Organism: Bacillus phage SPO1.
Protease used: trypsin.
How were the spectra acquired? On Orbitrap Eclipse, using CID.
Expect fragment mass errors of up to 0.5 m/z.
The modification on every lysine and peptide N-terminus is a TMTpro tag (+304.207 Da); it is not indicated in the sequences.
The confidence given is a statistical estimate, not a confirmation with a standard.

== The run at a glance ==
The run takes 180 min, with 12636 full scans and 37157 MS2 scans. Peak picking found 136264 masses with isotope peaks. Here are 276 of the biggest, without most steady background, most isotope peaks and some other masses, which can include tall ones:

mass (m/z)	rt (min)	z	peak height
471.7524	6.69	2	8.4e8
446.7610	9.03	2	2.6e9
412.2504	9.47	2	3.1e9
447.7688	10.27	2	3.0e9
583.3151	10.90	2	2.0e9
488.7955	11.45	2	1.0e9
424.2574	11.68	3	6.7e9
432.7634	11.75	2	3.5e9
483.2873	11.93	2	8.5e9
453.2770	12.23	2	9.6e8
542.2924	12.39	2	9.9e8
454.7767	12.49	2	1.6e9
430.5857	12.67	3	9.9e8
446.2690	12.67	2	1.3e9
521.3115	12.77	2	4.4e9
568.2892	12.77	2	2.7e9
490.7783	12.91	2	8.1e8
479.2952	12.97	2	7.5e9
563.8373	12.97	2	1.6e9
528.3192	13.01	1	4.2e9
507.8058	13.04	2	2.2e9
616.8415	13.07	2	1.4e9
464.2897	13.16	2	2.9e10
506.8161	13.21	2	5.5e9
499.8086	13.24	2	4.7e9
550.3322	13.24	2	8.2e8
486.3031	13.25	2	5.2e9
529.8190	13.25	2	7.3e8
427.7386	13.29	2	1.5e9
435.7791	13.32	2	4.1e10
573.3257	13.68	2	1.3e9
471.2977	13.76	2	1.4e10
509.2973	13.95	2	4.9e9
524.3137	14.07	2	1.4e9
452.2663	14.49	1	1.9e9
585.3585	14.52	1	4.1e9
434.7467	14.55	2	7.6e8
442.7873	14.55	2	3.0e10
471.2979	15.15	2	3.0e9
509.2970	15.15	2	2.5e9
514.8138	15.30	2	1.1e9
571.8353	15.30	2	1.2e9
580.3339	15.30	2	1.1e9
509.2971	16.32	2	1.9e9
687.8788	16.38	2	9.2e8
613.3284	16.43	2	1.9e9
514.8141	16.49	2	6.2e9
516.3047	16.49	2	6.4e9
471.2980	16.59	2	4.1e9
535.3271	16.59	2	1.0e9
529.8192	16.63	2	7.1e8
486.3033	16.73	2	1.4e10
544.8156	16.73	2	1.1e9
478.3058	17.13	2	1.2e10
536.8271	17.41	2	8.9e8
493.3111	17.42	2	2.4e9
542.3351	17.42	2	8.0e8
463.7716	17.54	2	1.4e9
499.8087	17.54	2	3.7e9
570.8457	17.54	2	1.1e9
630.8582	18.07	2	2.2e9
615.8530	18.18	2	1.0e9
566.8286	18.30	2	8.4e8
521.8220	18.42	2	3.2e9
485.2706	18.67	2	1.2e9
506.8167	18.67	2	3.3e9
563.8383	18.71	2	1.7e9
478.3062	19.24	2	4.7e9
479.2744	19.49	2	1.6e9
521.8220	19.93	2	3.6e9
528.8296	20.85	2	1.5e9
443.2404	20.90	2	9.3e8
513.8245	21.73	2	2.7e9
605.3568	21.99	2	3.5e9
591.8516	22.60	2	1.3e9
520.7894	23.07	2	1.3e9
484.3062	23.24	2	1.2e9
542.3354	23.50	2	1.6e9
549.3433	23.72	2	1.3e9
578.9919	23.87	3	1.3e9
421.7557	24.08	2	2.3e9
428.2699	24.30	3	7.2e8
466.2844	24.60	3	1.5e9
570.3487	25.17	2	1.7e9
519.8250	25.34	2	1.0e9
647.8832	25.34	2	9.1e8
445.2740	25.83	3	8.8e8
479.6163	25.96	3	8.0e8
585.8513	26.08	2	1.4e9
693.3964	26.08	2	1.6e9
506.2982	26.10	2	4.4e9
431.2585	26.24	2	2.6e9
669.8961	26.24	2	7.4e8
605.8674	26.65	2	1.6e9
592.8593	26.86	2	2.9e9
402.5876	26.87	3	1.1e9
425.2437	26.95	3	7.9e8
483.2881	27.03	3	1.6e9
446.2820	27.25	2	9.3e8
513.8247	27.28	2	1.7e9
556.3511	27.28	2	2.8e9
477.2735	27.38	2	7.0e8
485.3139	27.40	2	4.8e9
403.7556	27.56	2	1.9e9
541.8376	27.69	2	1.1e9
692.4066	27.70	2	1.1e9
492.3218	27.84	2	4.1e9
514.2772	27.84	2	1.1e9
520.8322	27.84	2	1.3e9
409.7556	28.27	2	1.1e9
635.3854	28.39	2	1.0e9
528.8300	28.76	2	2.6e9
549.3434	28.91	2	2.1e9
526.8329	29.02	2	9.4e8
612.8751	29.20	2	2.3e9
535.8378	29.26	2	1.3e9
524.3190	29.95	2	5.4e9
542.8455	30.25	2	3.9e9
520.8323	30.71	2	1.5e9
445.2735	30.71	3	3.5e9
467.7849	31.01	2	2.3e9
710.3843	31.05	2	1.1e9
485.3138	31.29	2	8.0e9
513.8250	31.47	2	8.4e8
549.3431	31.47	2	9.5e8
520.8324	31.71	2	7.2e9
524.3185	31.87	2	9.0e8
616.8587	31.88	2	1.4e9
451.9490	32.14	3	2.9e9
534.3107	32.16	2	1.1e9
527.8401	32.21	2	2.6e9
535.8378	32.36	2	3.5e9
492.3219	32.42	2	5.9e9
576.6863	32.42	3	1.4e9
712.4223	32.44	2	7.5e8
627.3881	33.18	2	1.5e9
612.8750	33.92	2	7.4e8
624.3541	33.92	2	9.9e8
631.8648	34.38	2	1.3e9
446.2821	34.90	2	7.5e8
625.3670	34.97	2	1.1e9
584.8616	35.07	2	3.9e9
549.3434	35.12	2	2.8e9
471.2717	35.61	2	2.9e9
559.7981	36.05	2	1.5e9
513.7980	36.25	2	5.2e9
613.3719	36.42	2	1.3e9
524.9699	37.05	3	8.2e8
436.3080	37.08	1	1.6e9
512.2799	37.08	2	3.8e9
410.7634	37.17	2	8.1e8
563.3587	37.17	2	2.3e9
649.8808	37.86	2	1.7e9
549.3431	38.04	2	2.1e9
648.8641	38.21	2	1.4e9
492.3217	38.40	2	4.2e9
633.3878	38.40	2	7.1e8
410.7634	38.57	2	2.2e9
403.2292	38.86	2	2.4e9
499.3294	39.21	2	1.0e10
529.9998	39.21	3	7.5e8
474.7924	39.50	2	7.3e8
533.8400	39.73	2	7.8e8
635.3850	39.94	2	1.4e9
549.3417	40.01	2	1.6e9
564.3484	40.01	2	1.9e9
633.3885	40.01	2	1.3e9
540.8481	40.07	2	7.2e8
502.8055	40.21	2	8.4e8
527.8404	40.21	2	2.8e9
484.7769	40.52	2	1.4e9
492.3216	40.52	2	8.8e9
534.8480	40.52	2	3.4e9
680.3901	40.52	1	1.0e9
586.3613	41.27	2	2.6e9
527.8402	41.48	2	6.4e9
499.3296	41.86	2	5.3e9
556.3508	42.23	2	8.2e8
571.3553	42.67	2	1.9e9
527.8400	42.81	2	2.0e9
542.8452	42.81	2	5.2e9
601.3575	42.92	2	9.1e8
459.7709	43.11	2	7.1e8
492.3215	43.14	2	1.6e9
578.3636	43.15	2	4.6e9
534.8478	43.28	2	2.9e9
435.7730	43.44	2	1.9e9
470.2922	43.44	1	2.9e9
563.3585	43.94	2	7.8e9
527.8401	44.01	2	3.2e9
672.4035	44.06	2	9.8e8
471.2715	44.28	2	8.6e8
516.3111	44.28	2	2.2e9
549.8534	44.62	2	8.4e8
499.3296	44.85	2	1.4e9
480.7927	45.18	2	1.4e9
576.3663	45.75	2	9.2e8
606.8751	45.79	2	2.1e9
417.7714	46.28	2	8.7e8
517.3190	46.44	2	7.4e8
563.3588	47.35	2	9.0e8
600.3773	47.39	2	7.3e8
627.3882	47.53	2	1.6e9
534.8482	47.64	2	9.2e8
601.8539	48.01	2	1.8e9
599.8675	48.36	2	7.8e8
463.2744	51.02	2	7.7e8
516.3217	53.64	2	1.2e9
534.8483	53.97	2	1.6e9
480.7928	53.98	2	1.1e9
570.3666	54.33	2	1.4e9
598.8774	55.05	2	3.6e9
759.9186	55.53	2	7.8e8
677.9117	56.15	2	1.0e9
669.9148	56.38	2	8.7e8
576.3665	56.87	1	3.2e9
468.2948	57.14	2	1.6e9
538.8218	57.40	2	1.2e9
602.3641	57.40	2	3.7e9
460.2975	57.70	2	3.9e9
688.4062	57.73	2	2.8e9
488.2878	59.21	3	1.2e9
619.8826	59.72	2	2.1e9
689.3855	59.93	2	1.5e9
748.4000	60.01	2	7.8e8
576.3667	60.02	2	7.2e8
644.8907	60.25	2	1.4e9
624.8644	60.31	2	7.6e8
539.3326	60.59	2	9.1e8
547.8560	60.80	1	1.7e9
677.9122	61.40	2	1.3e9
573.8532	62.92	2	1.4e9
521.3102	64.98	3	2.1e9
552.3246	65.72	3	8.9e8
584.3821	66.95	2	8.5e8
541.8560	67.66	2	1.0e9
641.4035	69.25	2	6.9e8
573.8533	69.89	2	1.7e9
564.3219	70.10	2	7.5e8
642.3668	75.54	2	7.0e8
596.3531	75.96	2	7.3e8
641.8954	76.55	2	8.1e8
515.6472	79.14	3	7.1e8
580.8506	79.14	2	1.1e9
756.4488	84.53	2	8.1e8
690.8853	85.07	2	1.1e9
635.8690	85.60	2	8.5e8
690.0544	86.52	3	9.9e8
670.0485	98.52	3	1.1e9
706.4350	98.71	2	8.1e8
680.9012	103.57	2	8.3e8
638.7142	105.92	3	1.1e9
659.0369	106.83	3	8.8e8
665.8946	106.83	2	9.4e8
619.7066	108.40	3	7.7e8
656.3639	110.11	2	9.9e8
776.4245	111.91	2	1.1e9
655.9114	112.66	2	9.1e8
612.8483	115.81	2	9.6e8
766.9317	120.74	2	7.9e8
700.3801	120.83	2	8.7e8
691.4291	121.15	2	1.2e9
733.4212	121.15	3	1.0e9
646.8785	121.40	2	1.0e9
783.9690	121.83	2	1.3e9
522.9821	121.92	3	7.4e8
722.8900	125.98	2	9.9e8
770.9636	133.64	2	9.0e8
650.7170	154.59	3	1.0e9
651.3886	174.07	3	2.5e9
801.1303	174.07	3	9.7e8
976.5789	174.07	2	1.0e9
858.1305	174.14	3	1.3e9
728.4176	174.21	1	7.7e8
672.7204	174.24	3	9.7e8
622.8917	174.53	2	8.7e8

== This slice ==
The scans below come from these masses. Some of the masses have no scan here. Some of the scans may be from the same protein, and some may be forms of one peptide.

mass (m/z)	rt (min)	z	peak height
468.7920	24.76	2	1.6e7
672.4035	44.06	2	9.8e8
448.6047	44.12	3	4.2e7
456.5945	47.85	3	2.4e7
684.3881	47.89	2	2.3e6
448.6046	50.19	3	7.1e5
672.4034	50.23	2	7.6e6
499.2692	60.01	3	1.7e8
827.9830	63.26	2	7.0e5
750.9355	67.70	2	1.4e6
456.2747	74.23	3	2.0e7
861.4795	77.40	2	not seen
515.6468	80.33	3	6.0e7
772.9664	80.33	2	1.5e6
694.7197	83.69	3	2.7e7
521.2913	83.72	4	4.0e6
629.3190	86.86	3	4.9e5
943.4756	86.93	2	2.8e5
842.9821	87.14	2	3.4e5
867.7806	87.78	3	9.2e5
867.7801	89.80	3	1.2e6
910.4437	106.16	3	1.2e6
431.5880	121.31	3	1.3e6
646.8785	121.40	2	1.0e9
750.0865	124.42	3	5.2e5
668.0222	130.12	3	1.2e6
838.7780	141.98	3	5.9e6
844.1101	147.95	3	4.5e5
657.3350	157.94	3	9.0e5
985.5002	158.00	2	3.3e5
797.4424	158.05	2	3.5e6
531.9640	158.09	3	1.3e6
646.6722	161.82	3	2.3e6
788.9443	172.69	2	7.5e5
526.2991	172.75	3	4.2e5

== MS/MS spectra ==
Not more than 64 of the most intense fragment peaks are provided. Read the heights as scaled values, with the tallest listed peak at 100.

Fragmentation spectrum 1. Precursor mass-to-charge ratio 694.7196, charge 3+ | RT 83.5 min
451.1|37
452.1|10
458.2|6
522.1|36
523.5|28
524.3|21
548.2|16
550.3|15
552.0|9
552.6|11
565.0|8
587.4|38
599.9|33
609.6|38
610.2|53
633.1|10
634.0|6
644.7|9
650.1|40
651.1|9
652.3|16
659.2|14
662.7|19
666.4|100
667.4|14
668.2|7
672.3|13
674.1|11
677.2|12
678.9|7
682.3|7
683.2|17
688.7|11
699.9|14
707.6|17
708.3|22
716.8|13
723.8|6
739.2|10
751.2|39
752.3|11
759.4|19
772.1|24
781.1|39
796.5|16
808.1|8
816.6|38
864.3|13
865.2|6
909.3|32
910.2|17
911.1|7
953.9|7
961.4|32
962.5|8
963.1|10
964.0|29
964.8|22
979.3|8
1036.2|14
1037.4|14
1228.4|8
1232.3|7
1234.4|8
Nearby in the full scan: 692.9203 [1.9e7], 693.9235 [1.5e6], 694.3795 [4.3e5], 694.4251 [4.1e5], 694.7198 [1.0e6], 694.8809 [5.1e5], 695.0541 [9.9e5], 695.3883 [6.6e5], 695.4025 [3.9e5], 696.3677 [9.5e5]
Proposed peptide: YAAEGIHGDLTQAK 99%
Marked peaks:
- y1, 451.1
- y2, 522.1
- y3, 650.1
- y4, 751.2
- y5, 864.3
- y6, 979.3
- y7, 1036.2
- y8^2, 587.4
- y10^2, 672.3
- b3, 610.2
- b4, 739.2
- b6, 909.3
- b7^2, 523.5
- b8^2, 552.6
- b9^2, 609.6
- b10^2, 666.4
- b11^2, 716.8
- b12^2, 781.1
- b13^2, 816.6
- y3-17, 633.1
- prec-18^3, 688.7
- y1 13C, 452.1
- y3 13C, 651.1
- y4 13C, 752.3
- y5 13C, 865.2
- b6 13C, 910.2

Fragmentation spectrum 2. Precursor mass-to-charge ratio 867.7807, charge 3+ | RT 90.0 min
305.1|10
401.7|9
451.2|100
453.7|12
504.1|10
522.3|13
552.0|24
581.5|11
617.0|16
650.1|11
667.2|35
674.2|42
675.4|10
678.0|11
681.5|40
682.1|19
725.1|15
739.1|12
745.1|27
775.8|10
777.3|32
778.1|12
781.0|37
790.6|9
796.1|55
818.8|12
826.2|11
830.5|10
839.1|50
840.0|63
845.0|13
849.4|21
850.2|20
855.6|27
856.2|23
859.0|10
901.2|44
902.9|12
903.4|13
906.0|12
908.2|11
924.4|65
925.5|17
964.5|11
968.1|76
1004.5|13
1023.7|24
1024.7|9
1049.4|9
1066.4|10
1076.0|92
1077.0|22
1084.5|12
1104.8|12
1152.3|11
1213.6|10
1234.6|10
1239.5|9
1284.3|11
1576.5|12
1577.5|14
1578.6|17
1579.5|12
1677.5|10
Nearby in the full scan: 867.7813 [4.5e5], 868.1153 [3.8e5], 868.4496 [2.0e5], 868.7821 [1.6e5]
Proposed peptide: AQAVAGVM[Oxidation]GGAESEVQEDTK 99%
Marked peaks:
- y1, 451.2
- y2, 552.0
- y3, 667.2
- y4, 796.1
- y5, 924.4
- y7, 1152.3
- y8, 1239.5
- y12^2, 777.3
- y16^2, 964.5
- y18^2, 1049.4
- b2, 504.1
- b4, 674.2
- b6^2, 401.7
- b7, 901.2
- b10^2, 581.5
- b11^2, 617.0
- b12^2, 681.5
- b13^2, 725.1
- b14, 1578.6
- b15, 1677.5
- b15^2, 839.1
- b16^2, 903.4
- b17^2, 968.1
- b19^2, 1076.0
- y3-17, 650.1
- b14-18^2, 781.0
- y5 13C, 925.5
- b14 13C, 1579.5

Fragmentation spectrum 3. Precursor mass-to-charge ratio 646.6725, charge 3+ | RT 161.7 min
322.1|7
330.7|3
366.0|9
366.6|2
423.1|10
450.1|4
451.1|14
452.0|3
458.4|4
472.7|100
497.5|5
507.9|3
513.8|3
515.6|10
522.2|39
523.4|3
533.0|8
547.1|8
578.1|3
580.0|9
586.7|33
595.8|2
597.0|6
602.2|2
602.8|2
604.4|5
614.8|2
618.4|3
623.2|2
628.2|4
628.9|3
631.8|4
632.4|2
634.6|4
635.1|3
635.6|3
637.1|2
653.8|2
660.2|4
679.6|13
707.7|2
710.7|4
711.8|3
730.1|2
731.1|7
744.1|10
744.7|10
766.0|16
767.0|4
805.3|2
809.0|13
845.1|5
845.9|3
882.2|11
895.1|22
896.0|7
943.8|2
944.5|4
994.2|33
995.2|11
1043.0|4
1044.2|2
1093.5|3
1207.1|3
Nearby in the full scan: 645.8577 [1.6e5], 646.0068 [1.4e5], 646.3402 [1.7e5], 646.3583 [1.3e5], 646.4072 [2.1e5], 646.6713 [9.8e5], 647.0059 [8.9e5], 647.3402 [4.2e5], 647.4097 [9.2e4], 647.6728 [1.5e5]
Proposed peptide: NQLANVVEWEEFR 99%
Marked peaks:
- y3, 451.1
- y4, 580.0
- y5, 766.0
- y6, 895.1
- y7, 994.2
- y7^2, 497.5
- y8, 1093.5
- b3, 660.2
- b4, 731.1
- b4^2, 366.0
- b5, 845.1
- b5^2, 423.1
- b6, 944.5
- b6^2, 472.7
- b7^2, 522.2
- b8^2, 586.7
- b9^2, 679.6
- b10^2, 744.1
- b11^2, 809.0
- b12^2, 882.2
- y3 13C, 452.0
- y5 13C, 767.0
- y6 13C, 896.0
- y7 13C, 995.2

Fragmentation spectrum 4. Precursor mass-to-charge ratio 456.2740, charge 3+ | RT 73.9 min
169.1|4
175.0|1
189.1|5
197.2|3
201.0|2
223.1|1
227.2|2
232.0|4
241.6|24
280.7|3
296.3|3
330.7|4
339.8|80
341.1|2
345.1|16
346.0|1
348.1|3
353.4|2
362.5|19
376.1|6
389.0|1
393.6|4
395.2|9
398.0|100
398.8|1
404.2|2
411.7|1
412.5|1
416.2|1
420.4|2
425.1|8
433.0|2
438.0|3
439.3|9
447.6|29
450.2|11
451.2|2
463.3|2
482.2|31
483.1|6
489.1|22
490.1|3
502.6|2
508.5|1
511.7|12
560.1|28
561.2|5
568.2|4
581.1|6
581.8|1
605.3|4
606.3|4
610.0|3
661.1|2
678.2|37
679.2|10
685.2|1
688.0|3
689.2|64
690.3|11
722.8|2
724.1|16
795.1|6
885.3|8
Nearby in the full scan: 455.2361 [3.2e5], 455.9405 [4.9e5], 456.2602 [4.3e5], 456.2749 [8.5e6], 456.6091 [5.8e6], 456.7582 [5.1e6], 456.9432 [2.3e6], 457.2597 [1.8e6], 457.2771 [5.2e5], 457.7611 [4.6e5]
Proposed peptide: AIAEPVHIGR 99%
Marked peaks:
- y2, 232.0
- y4, 482.2
- y4^2, 241.6
- y5, 581.1
- y6, 678.2
- y6^2, 339.8
- b1, 376.1
- b2, 489.1
- b3, 560.1
- b4, 689.2
- b5^2, 393.6
- b6, 885.3
- b7^2, 511.7
- b8^2, 568.2
- y7-18^2, 395.2
- b7-18^2, 502.6
- a1, 348.1
- y3 or b4^2, 345.1
- prec-18^3, 450.2
- y4 13C, 483.1
- b2 13C, 490.1
- b3 13C, 561.2
- y6 13C, 679.2
- b4 13C, 690.3

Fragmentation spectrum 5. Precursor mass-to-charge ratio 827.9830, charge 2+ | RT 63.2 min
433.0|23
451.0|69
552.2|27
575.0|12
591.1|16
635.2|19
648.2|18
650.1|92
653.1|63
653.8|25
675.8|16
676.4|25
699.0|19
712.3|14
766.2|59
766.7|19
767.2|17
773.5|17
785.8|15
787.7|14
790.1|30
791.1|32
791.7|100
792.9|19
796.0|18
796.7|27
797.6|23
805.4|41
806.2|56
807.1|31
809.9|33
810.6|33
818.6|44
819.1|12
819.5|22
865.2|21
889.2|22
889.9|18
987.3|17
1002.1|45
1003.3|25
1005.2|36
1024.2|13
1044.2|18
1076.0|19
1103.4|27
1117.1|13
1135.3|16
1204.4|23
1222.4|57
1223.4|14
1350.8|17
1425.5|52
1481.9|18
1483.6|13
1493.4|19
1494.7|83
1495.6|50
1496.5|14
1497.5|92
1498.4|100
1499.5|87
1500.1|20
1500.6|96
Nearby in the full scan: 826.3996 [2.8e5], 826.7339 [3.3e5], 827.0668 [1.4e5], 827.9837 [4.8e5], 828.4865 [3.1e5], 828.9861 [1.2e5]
Proposed peptide: QNENVITTK 99%
Marked peaks:
- y1, 451.0
- y3, 653.1
- y4, 766.2
- y5, 865.2
- y8, 1222.4
- b1, 433.0
- b4, 790.1
- b5, 889.2
- b7, 1103.4
- b8, 1204.4
- y3-18, 635.2
- a3, 648.2
- prec-18^2, 818.6
- y8 13C, 1223.4

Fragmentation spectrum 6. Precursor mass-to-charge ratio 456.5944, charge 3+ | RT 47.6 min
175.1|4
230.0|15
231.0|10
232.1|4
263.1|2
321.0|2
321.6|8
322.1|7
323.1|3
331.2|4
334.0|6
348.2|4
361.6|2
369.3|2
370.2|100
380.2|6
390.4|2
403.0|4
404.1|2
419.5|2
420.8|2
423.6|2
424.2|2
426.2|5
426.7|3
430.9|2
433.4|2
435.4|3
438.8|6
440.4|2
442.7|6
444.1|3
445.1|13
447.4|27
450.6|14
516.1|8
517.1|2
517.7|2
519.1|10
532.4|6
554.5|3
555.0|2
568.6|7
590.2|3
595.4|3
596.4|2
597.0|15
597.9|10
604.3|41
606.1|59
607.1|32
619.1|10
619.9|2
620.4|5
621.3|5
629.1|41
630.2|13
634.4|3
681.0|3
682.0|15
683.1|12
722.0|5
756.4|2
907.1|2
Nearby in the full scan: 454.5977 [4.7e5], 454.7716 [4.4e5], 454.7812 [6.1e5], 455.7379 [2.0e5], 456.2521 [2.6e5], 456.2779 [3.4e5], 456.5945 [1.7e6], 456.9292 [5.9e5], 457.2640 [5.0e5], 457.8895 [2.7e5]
Proposed peptide: RYDLANVGR 99%
Marked peaks:
- y1, 175.1
- y4, 445.1
- y5, 516.1
- y6, 629.1
- b3^2, 370.2
- b4^2, 426.7
- b6^2, 519.1
- b7^2, 568.6
- b8^2, 597.0
- b2-18, 606.1
- prec-18^3, 450.6
- y5 13C, 517.1
- y6 13C, 630.2

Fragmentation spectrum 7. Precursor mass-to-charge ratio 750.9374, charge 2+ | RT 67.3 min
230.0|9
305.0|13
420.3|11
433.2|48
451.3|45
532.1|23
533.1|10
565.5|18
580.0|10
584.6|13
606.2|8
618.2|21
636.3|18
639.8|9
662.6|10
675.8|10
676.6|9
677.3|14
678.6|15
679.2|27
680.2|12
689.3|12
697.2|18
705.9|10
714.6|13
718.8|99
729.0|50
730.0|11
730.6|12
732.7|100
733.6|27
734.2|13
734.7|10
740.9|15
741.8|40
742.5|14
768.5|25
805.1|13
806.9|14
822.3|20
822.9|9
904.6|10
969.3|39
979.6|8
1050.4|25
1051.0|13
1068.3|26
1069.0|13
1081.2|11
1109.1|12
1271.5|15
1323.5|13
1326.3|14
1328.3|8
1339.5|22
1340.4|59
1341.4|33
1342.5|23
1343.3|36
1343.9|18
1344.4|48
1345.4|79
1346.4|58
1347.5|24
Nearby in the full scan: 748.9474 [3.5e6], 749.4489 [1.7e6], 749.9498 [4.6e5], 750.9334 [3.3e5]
Proposed peptide: QVFQNEK 95%
Marked peaks:
- y1, 451.3
- y2, 580.0
- y4, 822.3
- y5, 969.3
- y6, 1068.3
- b2, 532.1
- b3, 679.2
- b6, 1050.4
- b1 or y1-18, 433.2
- prec-18^2, 741.8
- b2 13C, 533.1
- b3 13C, 680.2

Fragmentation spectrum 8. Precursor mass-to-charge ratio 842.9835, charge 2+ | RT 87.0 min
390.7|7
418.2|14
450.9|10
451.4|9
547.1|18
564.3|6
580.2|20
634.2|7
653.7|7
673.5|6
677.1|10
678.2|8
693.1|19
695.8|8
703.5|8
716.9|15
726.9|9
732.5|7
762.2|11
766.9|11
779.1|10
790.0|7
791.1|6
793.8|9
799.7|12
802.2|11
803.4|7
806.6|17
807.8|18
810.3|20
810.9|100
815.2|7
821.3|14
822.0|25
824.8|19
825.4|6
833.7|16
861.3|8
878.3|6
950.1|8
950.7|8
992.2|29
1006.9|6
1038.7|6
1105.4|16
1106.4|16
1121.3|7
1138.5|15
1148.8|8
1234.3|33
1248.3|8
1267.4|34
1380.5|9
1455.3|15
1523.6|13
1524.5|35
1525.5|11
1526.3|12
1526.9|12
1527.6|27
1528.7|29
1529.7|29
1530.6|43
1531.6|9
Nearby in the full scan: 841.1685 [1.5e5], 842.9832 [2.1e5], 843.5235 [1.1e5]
Proposed peptide: IESTQELEK 99%
Marked peaks:
- y1, 450.9
- y2, 580.2
- y3, 693.1
- y4, 822.0
- y5, 950.1
- y7, 1138.5
- y8, 1267.4
- b1, 418.2
- b2, 547.1
- b6, 992.2
- b7, 1105.4
- b8, 1234.3
- y7-17, 1121.3
- prec-18^2, 833.7

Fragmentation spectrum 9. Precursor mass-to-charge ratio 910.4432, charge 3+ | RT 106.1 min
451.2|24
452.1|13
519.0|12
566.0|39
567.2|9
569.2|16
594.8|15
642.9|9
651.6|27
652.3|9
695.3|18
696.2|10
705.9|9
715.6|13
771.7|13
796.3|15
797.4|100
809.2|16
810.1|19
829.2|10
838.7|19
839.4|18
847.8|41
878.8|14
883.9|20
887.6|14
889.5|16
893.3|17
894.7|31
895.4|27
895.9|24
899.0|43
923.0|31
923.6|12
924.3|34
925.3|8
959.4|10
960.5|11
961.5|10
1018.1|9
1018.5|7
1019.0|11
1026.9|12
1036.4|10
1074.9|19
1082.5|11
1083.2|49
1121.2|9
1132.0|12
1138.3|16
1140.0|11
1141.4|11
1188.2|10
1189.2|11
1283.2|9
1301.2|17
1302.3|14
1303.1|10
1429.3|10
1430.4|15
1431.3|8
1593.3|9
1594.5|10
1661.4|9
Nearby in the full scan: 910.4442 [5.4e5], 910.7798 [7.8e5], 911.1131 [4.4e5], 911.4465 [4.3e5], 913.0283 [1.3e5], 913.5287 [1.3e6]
Proposed peptide: M[Oxidation]YANDSGELQYTLNNEDK 99%
Marked peaks:
- y1, 451.2
- y2, 566.0
- y3, 695.3
- y4, 809.2
- y5, 923.0
- y6, 1036.4
- y7^2, 569.2
- y10^2, 771.7
- b8, 1188.2
- b9, 1301.2
- b9^2, 651.6
- b10, 1429.3
- b10^2, 715.6
- b12^2, 847.8
- b15^2, 1018.1
- b16^2, 1082.5
- y6-18, 1018.5
- y13-18^2, 899.0
- b13-18^2, 894.7
- b17^2 or y17^2, 1140.0
- y2 13C, 567.2
- y3 13C, 696.2
- b9 13C, 1302.3

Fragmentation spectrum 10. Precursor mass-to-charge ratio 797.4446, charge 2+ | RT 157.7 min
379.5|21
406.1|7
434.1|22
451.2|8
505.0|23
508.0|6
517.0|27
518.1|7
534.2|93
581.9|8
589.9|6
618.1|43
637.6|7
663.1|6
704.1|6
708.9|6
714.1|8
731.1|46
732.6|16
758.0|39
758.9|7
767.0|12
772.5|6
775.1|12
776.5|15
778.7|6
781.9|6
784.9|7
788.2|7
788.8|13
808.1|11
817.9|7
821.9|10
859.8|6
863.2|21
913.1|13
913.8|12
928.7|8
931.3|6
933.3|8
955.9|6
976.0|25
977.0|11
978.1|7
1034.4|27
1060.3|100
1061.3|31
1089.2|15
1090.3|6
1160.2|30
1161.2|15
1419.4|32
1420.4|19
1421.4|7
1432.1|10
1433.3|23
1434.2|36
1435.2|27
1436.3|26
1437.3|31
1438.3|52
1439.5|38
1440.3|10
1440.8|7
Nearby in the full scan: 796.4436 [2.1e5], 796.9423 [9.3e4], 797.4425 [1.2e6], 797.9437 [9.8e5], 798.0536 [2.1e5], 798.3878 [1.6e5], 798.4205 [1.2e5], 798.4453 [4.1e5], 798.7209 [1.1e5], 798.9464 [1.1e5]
Proposed peptide: EAILSIEPFDR 99%
Marked peaks:
- y4, 534.2
- y5, 663.1
- y7, 863.2
- y9, 1089.2
- y10, 1160.2
- b1, 434.1
- b2, 505.0
- b3, 618.1
- b4, 731.1
- b6, 931.3
- b7, 1060.3
- b10, 1419.4
- y4-17, 517.0
- y6-18^2, 379.5
- a1, 406.1
- a3, 589.9
- prec-18^2, 788.2
- y4-17 13C, 518.1
- b7 13C, 1061.3
- y9 13C, 1090.3
- y10 13C, 1161.2
- b10 13C, 1420.4

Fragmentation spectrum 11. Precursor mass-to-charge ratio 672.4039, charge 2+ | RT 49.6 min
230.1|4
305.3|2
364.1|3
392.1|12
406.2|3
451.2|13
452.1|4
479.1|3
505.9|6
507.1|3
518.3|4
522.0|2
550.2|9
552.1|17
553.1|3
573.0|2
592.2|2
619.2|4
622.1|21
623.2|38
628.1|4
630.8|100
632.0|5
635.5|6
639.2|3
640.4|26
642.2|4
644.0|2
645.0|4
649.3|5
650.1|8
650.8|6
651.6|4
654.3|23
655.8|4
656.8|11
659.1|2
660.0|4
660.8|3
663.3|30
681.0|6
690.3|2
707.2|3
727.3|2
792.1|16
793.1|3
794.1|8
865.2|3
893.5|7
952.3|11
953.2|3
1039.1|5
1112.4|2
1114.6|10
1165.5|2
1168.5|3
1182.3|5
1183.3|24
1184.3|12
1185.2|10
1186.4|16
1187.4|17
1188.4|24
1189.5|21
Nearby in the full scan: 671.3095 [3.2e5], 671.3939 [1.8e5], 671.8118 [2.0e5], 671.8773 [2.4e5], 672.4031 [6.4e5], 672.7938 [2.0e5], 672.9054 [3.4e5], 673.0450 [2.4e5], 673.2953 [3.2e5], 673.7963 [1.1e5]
Proposed peptide: SSAIETK 99%
Marked peaks:
- y2, 552.1
- y4, 794.1
- y6, 952.3
- b1, 392.1
- b2, 479.1
- b3, 550.2
- b5, 792.1
- b6, 893.5
- a1, 364.1
- y1 or a2, 451.2
- y2 13C, 553.1
- b5 13C, 793.1
- y6 13C, 953.2

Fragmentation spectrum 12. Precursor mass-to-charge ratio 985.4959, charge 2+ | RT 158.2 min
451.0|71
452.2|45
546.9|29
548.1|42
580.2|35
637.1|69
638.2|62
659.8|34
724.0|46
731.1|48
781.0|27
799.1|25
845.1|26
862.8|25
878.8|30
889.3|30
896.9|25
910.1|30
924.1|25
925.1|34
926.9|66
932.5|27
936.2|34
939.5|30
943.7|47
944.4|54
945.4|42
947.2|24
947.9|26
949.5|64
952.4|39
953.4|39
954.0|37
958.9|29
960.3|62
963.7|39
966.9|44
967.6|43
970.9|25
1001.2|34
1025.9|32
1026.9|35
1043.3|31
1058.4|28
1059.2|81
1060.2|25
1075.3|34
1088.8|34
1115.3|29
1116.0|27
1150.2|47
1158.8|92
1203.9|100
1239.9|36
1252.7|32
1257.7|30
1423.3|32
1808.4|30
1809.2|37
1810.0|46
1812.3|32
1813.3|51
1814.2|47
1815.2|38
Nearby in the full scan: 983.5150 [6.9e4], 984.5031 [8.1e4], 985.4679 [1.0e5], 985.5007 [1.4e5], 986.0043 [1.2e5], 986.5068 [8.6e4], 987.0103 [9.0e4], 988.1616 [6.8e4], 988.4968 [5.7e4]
Against scan 3, the neutral mass is about 31.98 Da heavier. The peaks in common include that scan's b4, b5, b6, y3 and y4. Shifted by that mass: that scan's y6 to 926.9.
Proposed peptide: NQLANVVEW[Dioxidation]EEFR 85%
Marked peaks:
- y3, 451.0
- y4, 580.2
- y6, 926.9
- y11, 1423.3
- b2, 546.9
- b4, 731.1
- b5, 845.1
- b6, 944.4
- b7, 1043.3
- y5-17, 781.0
- y6-17, 910.1

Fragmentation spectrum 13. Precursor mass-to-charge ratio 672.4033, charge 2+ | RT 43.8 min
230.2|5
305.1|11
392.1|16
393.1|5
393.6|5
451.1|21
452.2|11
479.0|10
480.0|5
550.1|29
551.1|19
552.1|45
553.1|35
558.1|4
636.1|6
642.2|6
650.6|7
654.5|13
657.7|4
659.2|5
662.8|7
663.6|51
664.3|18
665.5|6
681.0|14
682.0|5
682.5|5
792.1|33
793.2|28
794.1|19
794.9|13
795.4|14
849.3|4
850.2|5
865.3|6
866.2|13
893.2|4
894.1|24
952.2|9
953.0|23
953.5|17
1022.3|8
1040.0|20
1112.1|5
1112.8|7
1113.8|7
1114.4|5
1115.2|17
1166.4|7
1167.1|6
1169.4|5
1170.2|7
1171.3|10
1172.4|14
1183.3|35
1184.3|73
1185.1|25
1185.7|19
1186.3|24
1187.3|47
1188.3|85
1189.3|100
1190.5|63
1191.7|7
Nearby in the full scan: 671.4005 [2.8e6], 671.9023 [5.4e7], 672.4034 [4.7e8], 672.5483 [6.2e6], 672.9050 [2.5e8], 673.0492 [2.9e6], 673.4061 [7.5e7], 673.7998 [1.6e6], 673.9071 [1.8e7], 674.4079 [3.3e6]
Same precursor as scan 11, but 6 min earlier. Shared peaks include that scan's b1, b2, b3, b5, b6, y2 and y6.
Proposed peptide: SSAIETK 99%
Marked peaks:
- y2, 552.1
- y3, 681.0
- y6, 952.2
- b1, 392.1
- b2, 479.0
- b3, 550.1
- b5, 792.1
- b6, 893.2
- y1 or a2, 451.1
- prec-18^2, 663.6
- b1 13C, 393.1
- y3 13C, 682.0

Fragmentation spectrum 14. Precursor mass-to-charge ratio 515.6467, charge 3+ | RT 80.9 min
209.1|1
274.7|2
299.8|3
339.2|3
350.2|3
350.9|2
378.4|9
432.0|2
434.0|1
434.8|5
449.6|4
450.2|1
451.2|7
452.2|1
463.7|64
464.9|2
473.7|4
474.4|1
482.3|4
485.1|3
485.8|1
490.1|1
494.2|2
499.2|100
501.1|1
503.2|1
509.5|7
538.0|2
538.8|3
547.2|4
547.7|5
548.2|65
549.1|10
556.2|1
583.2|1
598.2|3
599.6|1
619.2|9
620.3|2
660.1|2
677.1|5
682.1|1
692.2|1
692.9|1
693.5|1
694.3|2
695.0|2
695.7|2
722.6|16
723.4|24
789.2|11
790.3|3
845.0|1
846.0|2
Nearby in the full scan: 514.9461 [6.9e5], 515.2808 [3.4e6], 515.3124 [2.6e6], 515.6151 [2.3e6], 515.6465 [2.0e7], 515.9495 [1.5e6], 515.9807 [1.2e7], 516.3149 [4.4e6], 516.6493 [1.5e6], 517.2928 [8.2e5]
Proposed peptide: ELLEHAPK 99%
Marked peaks:
- y1, 451.2
- y2, 548.2
- y3, 619.2
- y4^2, 378.4
- b2, 547.2
- b4, 789.2
- b5^2, 463.7
- b6^2, 499.2
- b7-18^2, 538.8
- y1 13C, 452.2
- y2 13C, 549.1
- y3 13C, 620.3
- b4 13C, 790.3

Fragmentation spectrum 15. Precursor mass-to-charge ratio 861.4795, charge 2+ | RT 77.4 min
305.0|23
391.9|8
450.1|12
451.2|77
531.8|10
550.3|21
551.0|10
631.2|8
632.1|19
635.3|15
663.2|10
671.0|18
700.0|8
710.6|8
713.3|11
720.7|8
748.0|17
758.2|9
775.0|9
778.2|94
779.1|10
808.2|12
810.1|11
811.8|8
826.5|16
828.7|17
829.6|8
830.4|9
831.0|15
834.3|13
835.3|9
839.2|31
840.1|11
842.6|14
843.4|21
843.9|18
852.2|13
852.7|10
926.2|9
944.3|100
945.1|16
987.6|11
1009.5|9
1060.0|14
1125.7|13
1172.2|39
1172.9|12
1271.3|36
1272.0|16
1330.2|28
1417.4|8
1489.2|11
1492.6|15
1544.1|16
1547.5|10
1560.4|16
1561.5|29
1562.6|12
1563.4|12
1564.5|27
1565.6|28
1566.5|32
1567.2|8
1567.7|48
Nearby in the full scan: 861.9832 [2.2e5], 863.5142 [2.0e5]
Proposed peptide: SGTLDSGSYVK 98%
Marked peaks:
- y1, 451.2
- y3, 713.3
- y6, 944.3
- b1, 391.9
- b4, 663.2
- b5, 778.2
- b8, 1009.5
- b10, 1271.3
- y6-18, 926.2
- a4, 635.3
- y2 or b3, 550.3
- y8 or b9, 1172.2
- prec-18^2, 852.2
- b5 13C, 779.1

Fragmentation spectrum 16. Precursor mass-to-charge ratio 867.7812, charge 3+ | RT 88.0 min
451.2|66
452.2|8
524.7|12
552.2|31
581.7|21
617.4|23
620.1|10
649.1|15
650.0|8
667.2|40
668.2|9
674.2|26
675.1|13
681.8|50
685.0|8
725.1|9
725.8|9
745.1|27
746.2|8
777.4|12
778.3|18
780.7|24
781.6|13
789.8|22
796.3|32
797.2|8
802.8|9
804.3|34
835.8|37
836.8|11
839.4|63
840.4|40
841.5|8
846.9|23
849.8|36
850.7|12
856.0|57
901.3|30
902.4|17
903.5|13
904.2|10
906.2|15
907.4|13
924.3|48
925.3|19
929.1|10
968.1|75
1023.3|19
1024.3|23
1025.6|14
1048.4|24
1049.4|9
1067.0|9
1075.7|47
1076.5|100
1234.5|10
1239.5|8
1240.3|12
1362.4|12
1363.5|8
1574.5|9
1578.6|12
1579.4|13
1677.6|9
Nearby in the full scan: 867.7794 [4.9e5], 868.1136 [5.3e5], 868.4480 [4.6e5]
The same precursor as scan 2, but 2 min earlier. Recurring here: that scan's b19^2, y1, y2, y3, y4, y5, y8 and y12^2.
Proposed peptide: AQAVAGVM[Oxidation]GGAESEVQEDTK 99%
Marked peaks:
- y1, 451.2
- y2, 552.2
- y3, 667.2
- y4, 796.3
- y5, 924.3
- y6, 1023.3
- y8, 1239.5
- y8^2, 620.1
- y12^2, 777.4
- y15^2, 929.1
- b4, 674.2
- b7, 901.3
- b8, 1048.4
- b10^2, 581.7
- b11^2, 617.4
- b12, 1362.4
- b12^2, 681.8
- b13^2, 725.1
- b14, 1578.6
- b14^2, 789.8
- b15, 1677.6
- b15^2, 839.4
- b17^2, 968.1
- b18^2, 1025.6
- b19^2, 1076.5
- y4-18, 778.3
- b14-18^2, 780.7
- b19-18^2, 1067.0
- y1 13C, 452.2
- y3 13C, 668.2
- b4 13C, 675.1
- y4 13C, 797.2
- b7 13C, 902.4
- y5 13C, 925.3
- b12 13C, 1363.5
- b14 13C, 1579.4

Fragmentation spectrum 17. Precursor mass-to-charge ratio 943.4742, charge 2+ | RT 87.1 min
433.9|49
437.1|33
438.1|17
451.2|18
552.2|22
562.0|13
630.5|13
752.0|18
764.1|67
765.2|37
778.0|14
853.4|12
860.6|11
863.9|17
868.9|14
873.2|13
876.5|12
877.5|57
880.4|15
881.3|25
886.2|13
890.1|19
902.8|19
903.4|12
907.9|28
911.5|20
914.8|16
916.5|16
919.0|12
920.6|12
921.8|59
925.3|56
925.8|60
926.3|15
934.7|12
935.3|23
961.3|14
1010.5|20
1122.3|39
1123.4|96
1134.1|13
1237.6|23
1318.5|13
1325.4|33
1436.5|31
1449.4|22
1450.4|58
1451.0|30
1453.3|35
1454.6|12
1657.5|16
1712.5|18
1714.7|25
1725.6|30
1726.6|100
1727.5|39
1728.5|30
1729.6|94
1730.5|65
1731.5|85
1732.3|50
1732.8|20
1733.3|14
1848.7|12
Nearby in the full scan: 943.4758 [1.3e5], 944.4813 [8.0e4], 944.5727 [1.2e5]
Proposed peptide: EQSDIQETVDVYR 99%
Marked peaks:
- y3, 437.1
- y4, 552.2
- y6, 752.0
- y7, 881.3
- y9, 1122.3
- y10, 1237.6
- b1, 433.9
- b2, 562.0
- b4, 764.1
- b5, 877.5
- b7, 1134.1
- b10, 1449.4
- b4 13C, 765.2

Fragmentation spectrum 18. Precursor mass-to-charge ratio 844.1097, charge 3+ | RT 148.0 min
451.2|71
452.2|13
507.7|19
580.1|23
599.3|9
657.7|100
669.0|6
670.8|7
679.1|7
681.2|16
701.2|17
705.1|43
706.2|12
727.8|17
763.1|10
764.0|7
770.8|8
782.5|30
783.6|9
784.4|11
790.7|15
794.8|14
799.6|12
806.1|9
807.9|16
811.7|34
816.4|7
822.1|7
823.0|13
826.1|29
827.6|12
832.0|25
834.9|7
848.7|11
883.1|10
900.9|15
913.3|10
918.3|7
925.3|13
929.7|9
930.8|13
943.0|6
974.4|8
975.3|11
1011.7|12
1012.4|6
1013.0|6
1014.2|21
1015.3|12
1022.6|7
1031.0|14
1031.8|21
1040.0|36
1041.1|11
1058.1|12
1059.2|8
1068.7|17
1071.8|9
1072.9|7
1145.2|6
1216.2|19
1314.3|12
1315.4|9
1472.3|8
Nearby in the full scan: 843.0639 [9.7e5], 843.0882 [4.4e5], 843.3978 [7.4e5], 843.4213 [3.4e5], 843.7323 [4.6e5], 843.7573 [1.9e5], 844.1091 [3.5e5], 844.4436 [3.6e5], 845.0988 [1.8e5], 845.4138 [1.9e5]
Proposed peptide: DADVPVISNVSADVM[Dioxidation]TEK 40%
Marked peaks:
- y1, 451.2
- y2, 580.1
- y3, 681.2
- y6, 1058.1
- y8, 1216.2
- y14^2, 913.3
- b4, 705.1
- b7, 1014.2
- b10, 1314.3
- b10^2, 657.7
- b11^2, 701.2
- b17^2, 1040.0
- y4-18, 826.1
- b9-18^2, 599.3
- b12-18^2, 727.8
- b14-18^2, 834.9
- b15^2 or y5-18, 925.3
- y1 13C, 452.2
- b4 13C, 706.2
- b7 13C, 1015.3
- y6 13C, 1059.2

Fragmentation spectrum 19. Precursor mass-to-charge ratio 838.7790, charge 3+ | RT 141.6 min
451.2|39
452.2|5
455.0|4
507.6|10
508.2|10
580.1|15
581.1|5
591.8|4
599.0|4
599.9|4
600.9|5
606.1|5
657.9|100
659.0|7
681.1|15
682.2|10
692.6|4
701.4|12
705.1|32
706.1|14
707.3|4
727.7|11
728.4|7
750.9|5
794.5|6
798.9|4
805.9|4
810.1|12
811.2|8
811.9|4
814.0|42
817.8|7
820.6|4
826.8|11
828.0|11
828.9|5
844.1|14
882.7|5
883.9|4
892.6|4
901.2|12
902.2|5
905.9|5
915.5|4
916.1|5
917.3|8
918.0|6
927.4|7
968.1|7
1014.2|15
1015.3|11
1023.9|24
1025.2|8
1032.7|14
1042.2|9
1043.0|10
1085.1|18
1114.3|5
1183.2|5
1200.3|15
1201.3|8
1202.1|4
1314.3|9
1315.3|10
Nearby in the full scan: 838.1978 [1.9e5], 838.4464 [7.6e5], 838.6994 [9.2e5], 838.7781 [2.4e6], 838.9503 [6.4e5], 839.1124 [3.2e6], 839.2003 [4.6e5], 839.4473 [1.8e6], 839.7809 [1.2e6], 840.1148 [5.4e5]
Proposed peptide: DADVPVISNVSADVM[Oxidation]TEK 99%
Marked peaks:
- y1, 451.2
- y2, 580.1
- y3, 681.1
- y5, 927.4
- y6, 1042.2
- y8, 1200.3
- y11^2, 750.9
- b3, 606.1
- b4, 705.1
- b6, 901.2
- b7, 1014.2
- b7^2, 507.6
- b10, 1314.3
- b10^2, 657.9
- b11^2, 701.4
- b14^2, 844.1
- b15^2, 917.3
- b17^2, 1032.7
- y6-17, 1025.2
- b12-18^2, 727.7
- y1 13C, 452.2
- y2 13C, 581.1
- b4 13C, 706.1
- b6 13C, 902.2
- b7 13C, 1015.3
- y8 13C, 1201.3

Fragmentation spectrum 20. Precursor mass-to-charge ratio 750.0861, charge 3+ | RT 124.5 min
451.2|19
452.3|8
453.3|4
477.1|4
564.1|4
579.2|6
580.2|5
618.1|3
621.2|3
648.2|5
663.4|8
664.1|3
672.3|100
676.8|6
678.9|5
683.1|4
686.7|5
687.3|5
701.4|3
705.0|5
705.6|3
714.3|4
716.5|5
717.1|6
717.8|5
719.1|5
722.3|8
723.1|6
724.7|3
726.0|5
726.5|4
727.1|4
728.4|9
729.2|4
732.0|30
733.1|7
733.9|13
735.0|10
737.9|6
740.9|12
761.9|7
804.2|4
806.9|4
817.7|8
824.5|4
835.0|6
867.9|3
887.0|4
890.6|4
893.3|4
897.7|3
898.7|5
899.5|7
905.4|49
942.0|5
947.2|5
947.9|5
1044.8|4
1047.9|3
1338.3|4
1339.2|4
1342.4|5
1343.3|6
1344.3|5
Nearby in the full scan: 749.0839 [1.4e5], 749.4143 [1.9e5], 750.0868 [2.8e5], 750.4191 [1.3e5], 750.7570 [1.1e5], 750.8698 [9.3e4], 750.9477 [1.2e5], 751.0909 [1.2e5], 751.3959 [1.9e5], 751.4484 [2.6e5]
Proposed peptide: VDGEVTPPPVNLM[Oxidation]QK 99%
Marked peaks:
- y1, 451.2
- y2, 579.2
- y9^2, 672.3
- b6, 905.4
- b12^2, 761.9
- y1 13C, 452.3

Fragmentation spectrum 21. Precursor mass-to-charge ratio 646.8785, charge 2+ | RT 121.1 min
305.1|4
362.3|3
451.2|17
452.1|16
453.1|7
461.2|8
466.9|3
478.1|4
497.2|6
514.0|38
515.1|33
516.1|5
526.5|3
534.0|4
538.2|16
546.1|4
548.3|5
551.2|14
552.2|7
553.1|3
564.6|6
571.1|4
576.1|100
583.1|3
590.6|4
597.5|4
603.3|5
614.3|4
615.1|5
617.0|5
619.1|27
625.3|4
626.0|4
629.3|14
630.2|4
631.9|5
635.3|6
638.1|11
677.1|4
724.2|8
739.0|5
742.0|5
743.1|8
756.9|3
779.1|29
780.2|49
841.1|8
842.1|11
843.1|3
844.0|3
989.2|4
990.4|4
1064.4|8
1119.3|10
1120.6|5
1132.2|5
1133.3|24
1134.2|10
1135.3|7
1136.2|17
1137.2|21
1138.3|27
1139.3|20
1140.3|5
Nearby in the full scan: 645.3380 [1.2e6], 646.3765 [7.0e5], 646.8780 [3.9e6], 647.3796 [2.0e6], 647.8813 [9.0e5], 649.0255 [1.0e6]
Proposed peptide: FVVEPLER 90%
Marked peaks:
- y4, 514.0
- b2, 551.2
- b4, 779.1
- y5-17, 626.0
- y6-18, 724.2

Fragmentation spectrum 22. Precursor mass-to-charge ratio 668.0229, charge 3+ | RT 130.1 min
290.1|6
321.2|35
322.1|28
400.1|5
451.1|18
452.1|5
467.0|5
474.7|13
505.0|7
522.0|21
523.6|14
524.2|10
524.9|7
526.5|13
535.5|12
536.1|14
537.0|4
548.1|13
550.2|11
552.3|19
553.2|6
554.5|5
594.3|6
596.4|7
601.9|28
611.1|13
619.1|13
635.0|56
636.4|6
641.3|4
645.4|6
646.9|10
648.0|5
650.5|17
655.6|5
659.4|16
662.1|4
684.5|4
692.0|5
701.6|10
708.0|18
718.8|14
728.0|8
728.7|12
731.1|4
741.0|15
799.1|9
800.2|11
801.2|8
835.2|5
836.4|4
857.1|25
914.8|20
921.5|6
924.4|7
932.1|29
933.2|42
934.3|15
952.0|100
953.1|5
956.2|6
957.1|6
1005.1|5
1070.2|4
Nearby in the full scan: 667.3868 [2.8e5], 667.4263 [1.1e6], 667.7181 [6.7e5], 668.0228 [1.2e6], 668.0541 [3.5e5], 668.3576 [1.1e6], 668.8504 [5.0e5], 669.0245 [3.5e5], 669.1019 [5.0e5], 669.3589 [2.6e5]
Proposed peptide: AELLSDHPAVVFEDR 90%
Marked peaks:
- y2, 290.1
- y8^2, 467.0
- y9^2, 535.5
- y11^2, 636.4
- b6, 933.2
- b7^2, 536.1
- b11^2, 718.8
- b13^2, 857.1
- b14^2, 914.8
- b9-18^2, 611.1
- b6 13C, 934.3

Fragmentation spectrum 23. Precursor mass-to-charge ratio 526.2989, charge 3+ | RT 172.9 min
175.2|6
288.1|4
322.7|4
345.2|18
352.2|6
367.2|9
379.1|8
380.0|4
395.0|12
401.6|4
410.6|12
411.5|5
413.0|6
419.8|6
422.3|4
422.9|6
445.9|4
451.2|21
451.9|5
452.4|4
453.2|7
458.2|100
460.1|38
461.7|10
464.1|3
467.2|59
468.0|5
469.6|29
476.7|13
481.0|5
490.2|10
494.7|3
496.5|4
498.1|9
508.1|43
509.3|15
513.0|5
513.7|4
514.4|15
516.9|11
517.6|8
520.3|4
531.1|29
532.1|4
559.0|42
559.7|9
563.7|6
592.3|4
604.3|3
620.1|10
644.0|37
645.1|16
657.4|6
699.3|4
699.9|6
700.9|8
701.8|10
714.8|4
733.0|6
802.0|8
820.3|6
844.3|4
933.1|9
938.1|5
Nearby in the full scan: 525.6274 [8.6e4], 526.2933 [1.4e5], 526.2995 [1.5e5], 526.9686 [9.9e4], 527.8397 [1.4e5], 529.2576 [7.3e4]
Proposed peptide: DEALSLIAN[Deamidated]GLR 99%
Marked peaks:
- y2, 288.1
- y3, 345.2
- y4, 460.1
- y5, 531.1
- y6, 644.0
- y6^2, 322.7
- y7^2, 379.1
- y8, 844.3
- b3, 620.1
- b4^2, 367.2
- b5, 820.3
- b6^2, 467.2
- b8^2, 559.0
- b11^2, 701.8
- b6-18^2, 458.2
- y5 13C, 532.1

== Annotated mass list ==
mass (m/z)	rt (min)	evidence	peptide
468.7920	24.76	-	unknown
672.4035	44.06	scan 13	SSAIETK
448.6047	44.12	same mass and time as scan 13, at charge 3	SSAIETK
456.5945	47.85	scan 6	RYDLANVGR
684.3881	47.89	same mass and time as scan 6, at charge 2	RYDLANVGR
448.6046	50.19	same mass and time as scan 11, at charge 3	SSAIETK
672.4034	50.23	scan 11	SSAIETK
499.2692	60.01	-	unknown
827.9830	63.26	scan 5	QNENVITTK
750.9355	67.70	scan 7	QVFQNEK
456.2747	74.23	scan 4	AIAEPVHIGR
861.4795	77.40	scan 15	SGTLDSGSYVK
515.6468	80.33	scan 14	ELLEHAPK
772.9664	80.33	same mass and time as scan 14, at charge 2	ELLEHAPK
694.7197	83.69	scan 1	YAAEGIHGDLTQAK
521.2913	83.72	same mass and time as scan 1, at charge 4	YAAEGIHGDLTQAK
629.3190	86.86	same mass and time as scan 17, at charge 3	EQSDIQETVDVYR
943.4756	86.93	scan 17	EQSDIQETVDVYR
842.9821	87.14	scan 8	IESTQELEK
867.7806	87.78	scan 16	AQAVAGVM[Oxidation]GGAESEVQEDTK
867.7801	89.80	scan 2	AQAVAGVM[Oxidation]GGAESEVQEDTK
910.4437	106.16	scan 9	M[Oxidation]YANDSGELQYTLNNEDK
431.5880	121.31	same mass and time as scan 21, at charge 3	FVVEPLER
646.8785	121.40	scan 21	FVVEPLER
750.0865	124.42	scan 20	VDGEVTPPPVNLM[Oxidation]QK
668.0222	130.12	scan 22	AELLSDHPAVVFEDR
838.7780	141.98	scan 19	DADVPVISNVSADVM[Oxidation]TEK
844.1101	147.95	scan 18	DADVPVISNVSADVM[Dioxidation]TEK (only a guess)
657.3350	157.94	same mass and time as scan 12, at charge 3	NQLANVVEW[Dioxidation]EEFR
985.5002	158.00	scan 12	NQLANVVEW[Dioxidation]EEFR
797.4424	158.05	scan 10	EAILSIEPFDR
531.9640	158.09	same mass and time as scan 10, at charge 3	EAILSIEPFDR
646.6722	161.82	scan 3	NQLANVVEWEEFR
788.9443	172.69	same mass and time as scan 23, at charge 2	DEALSLIAN[Deamidated]GLR
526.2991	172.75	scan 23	DEALSLIAN[Deamidated]GLR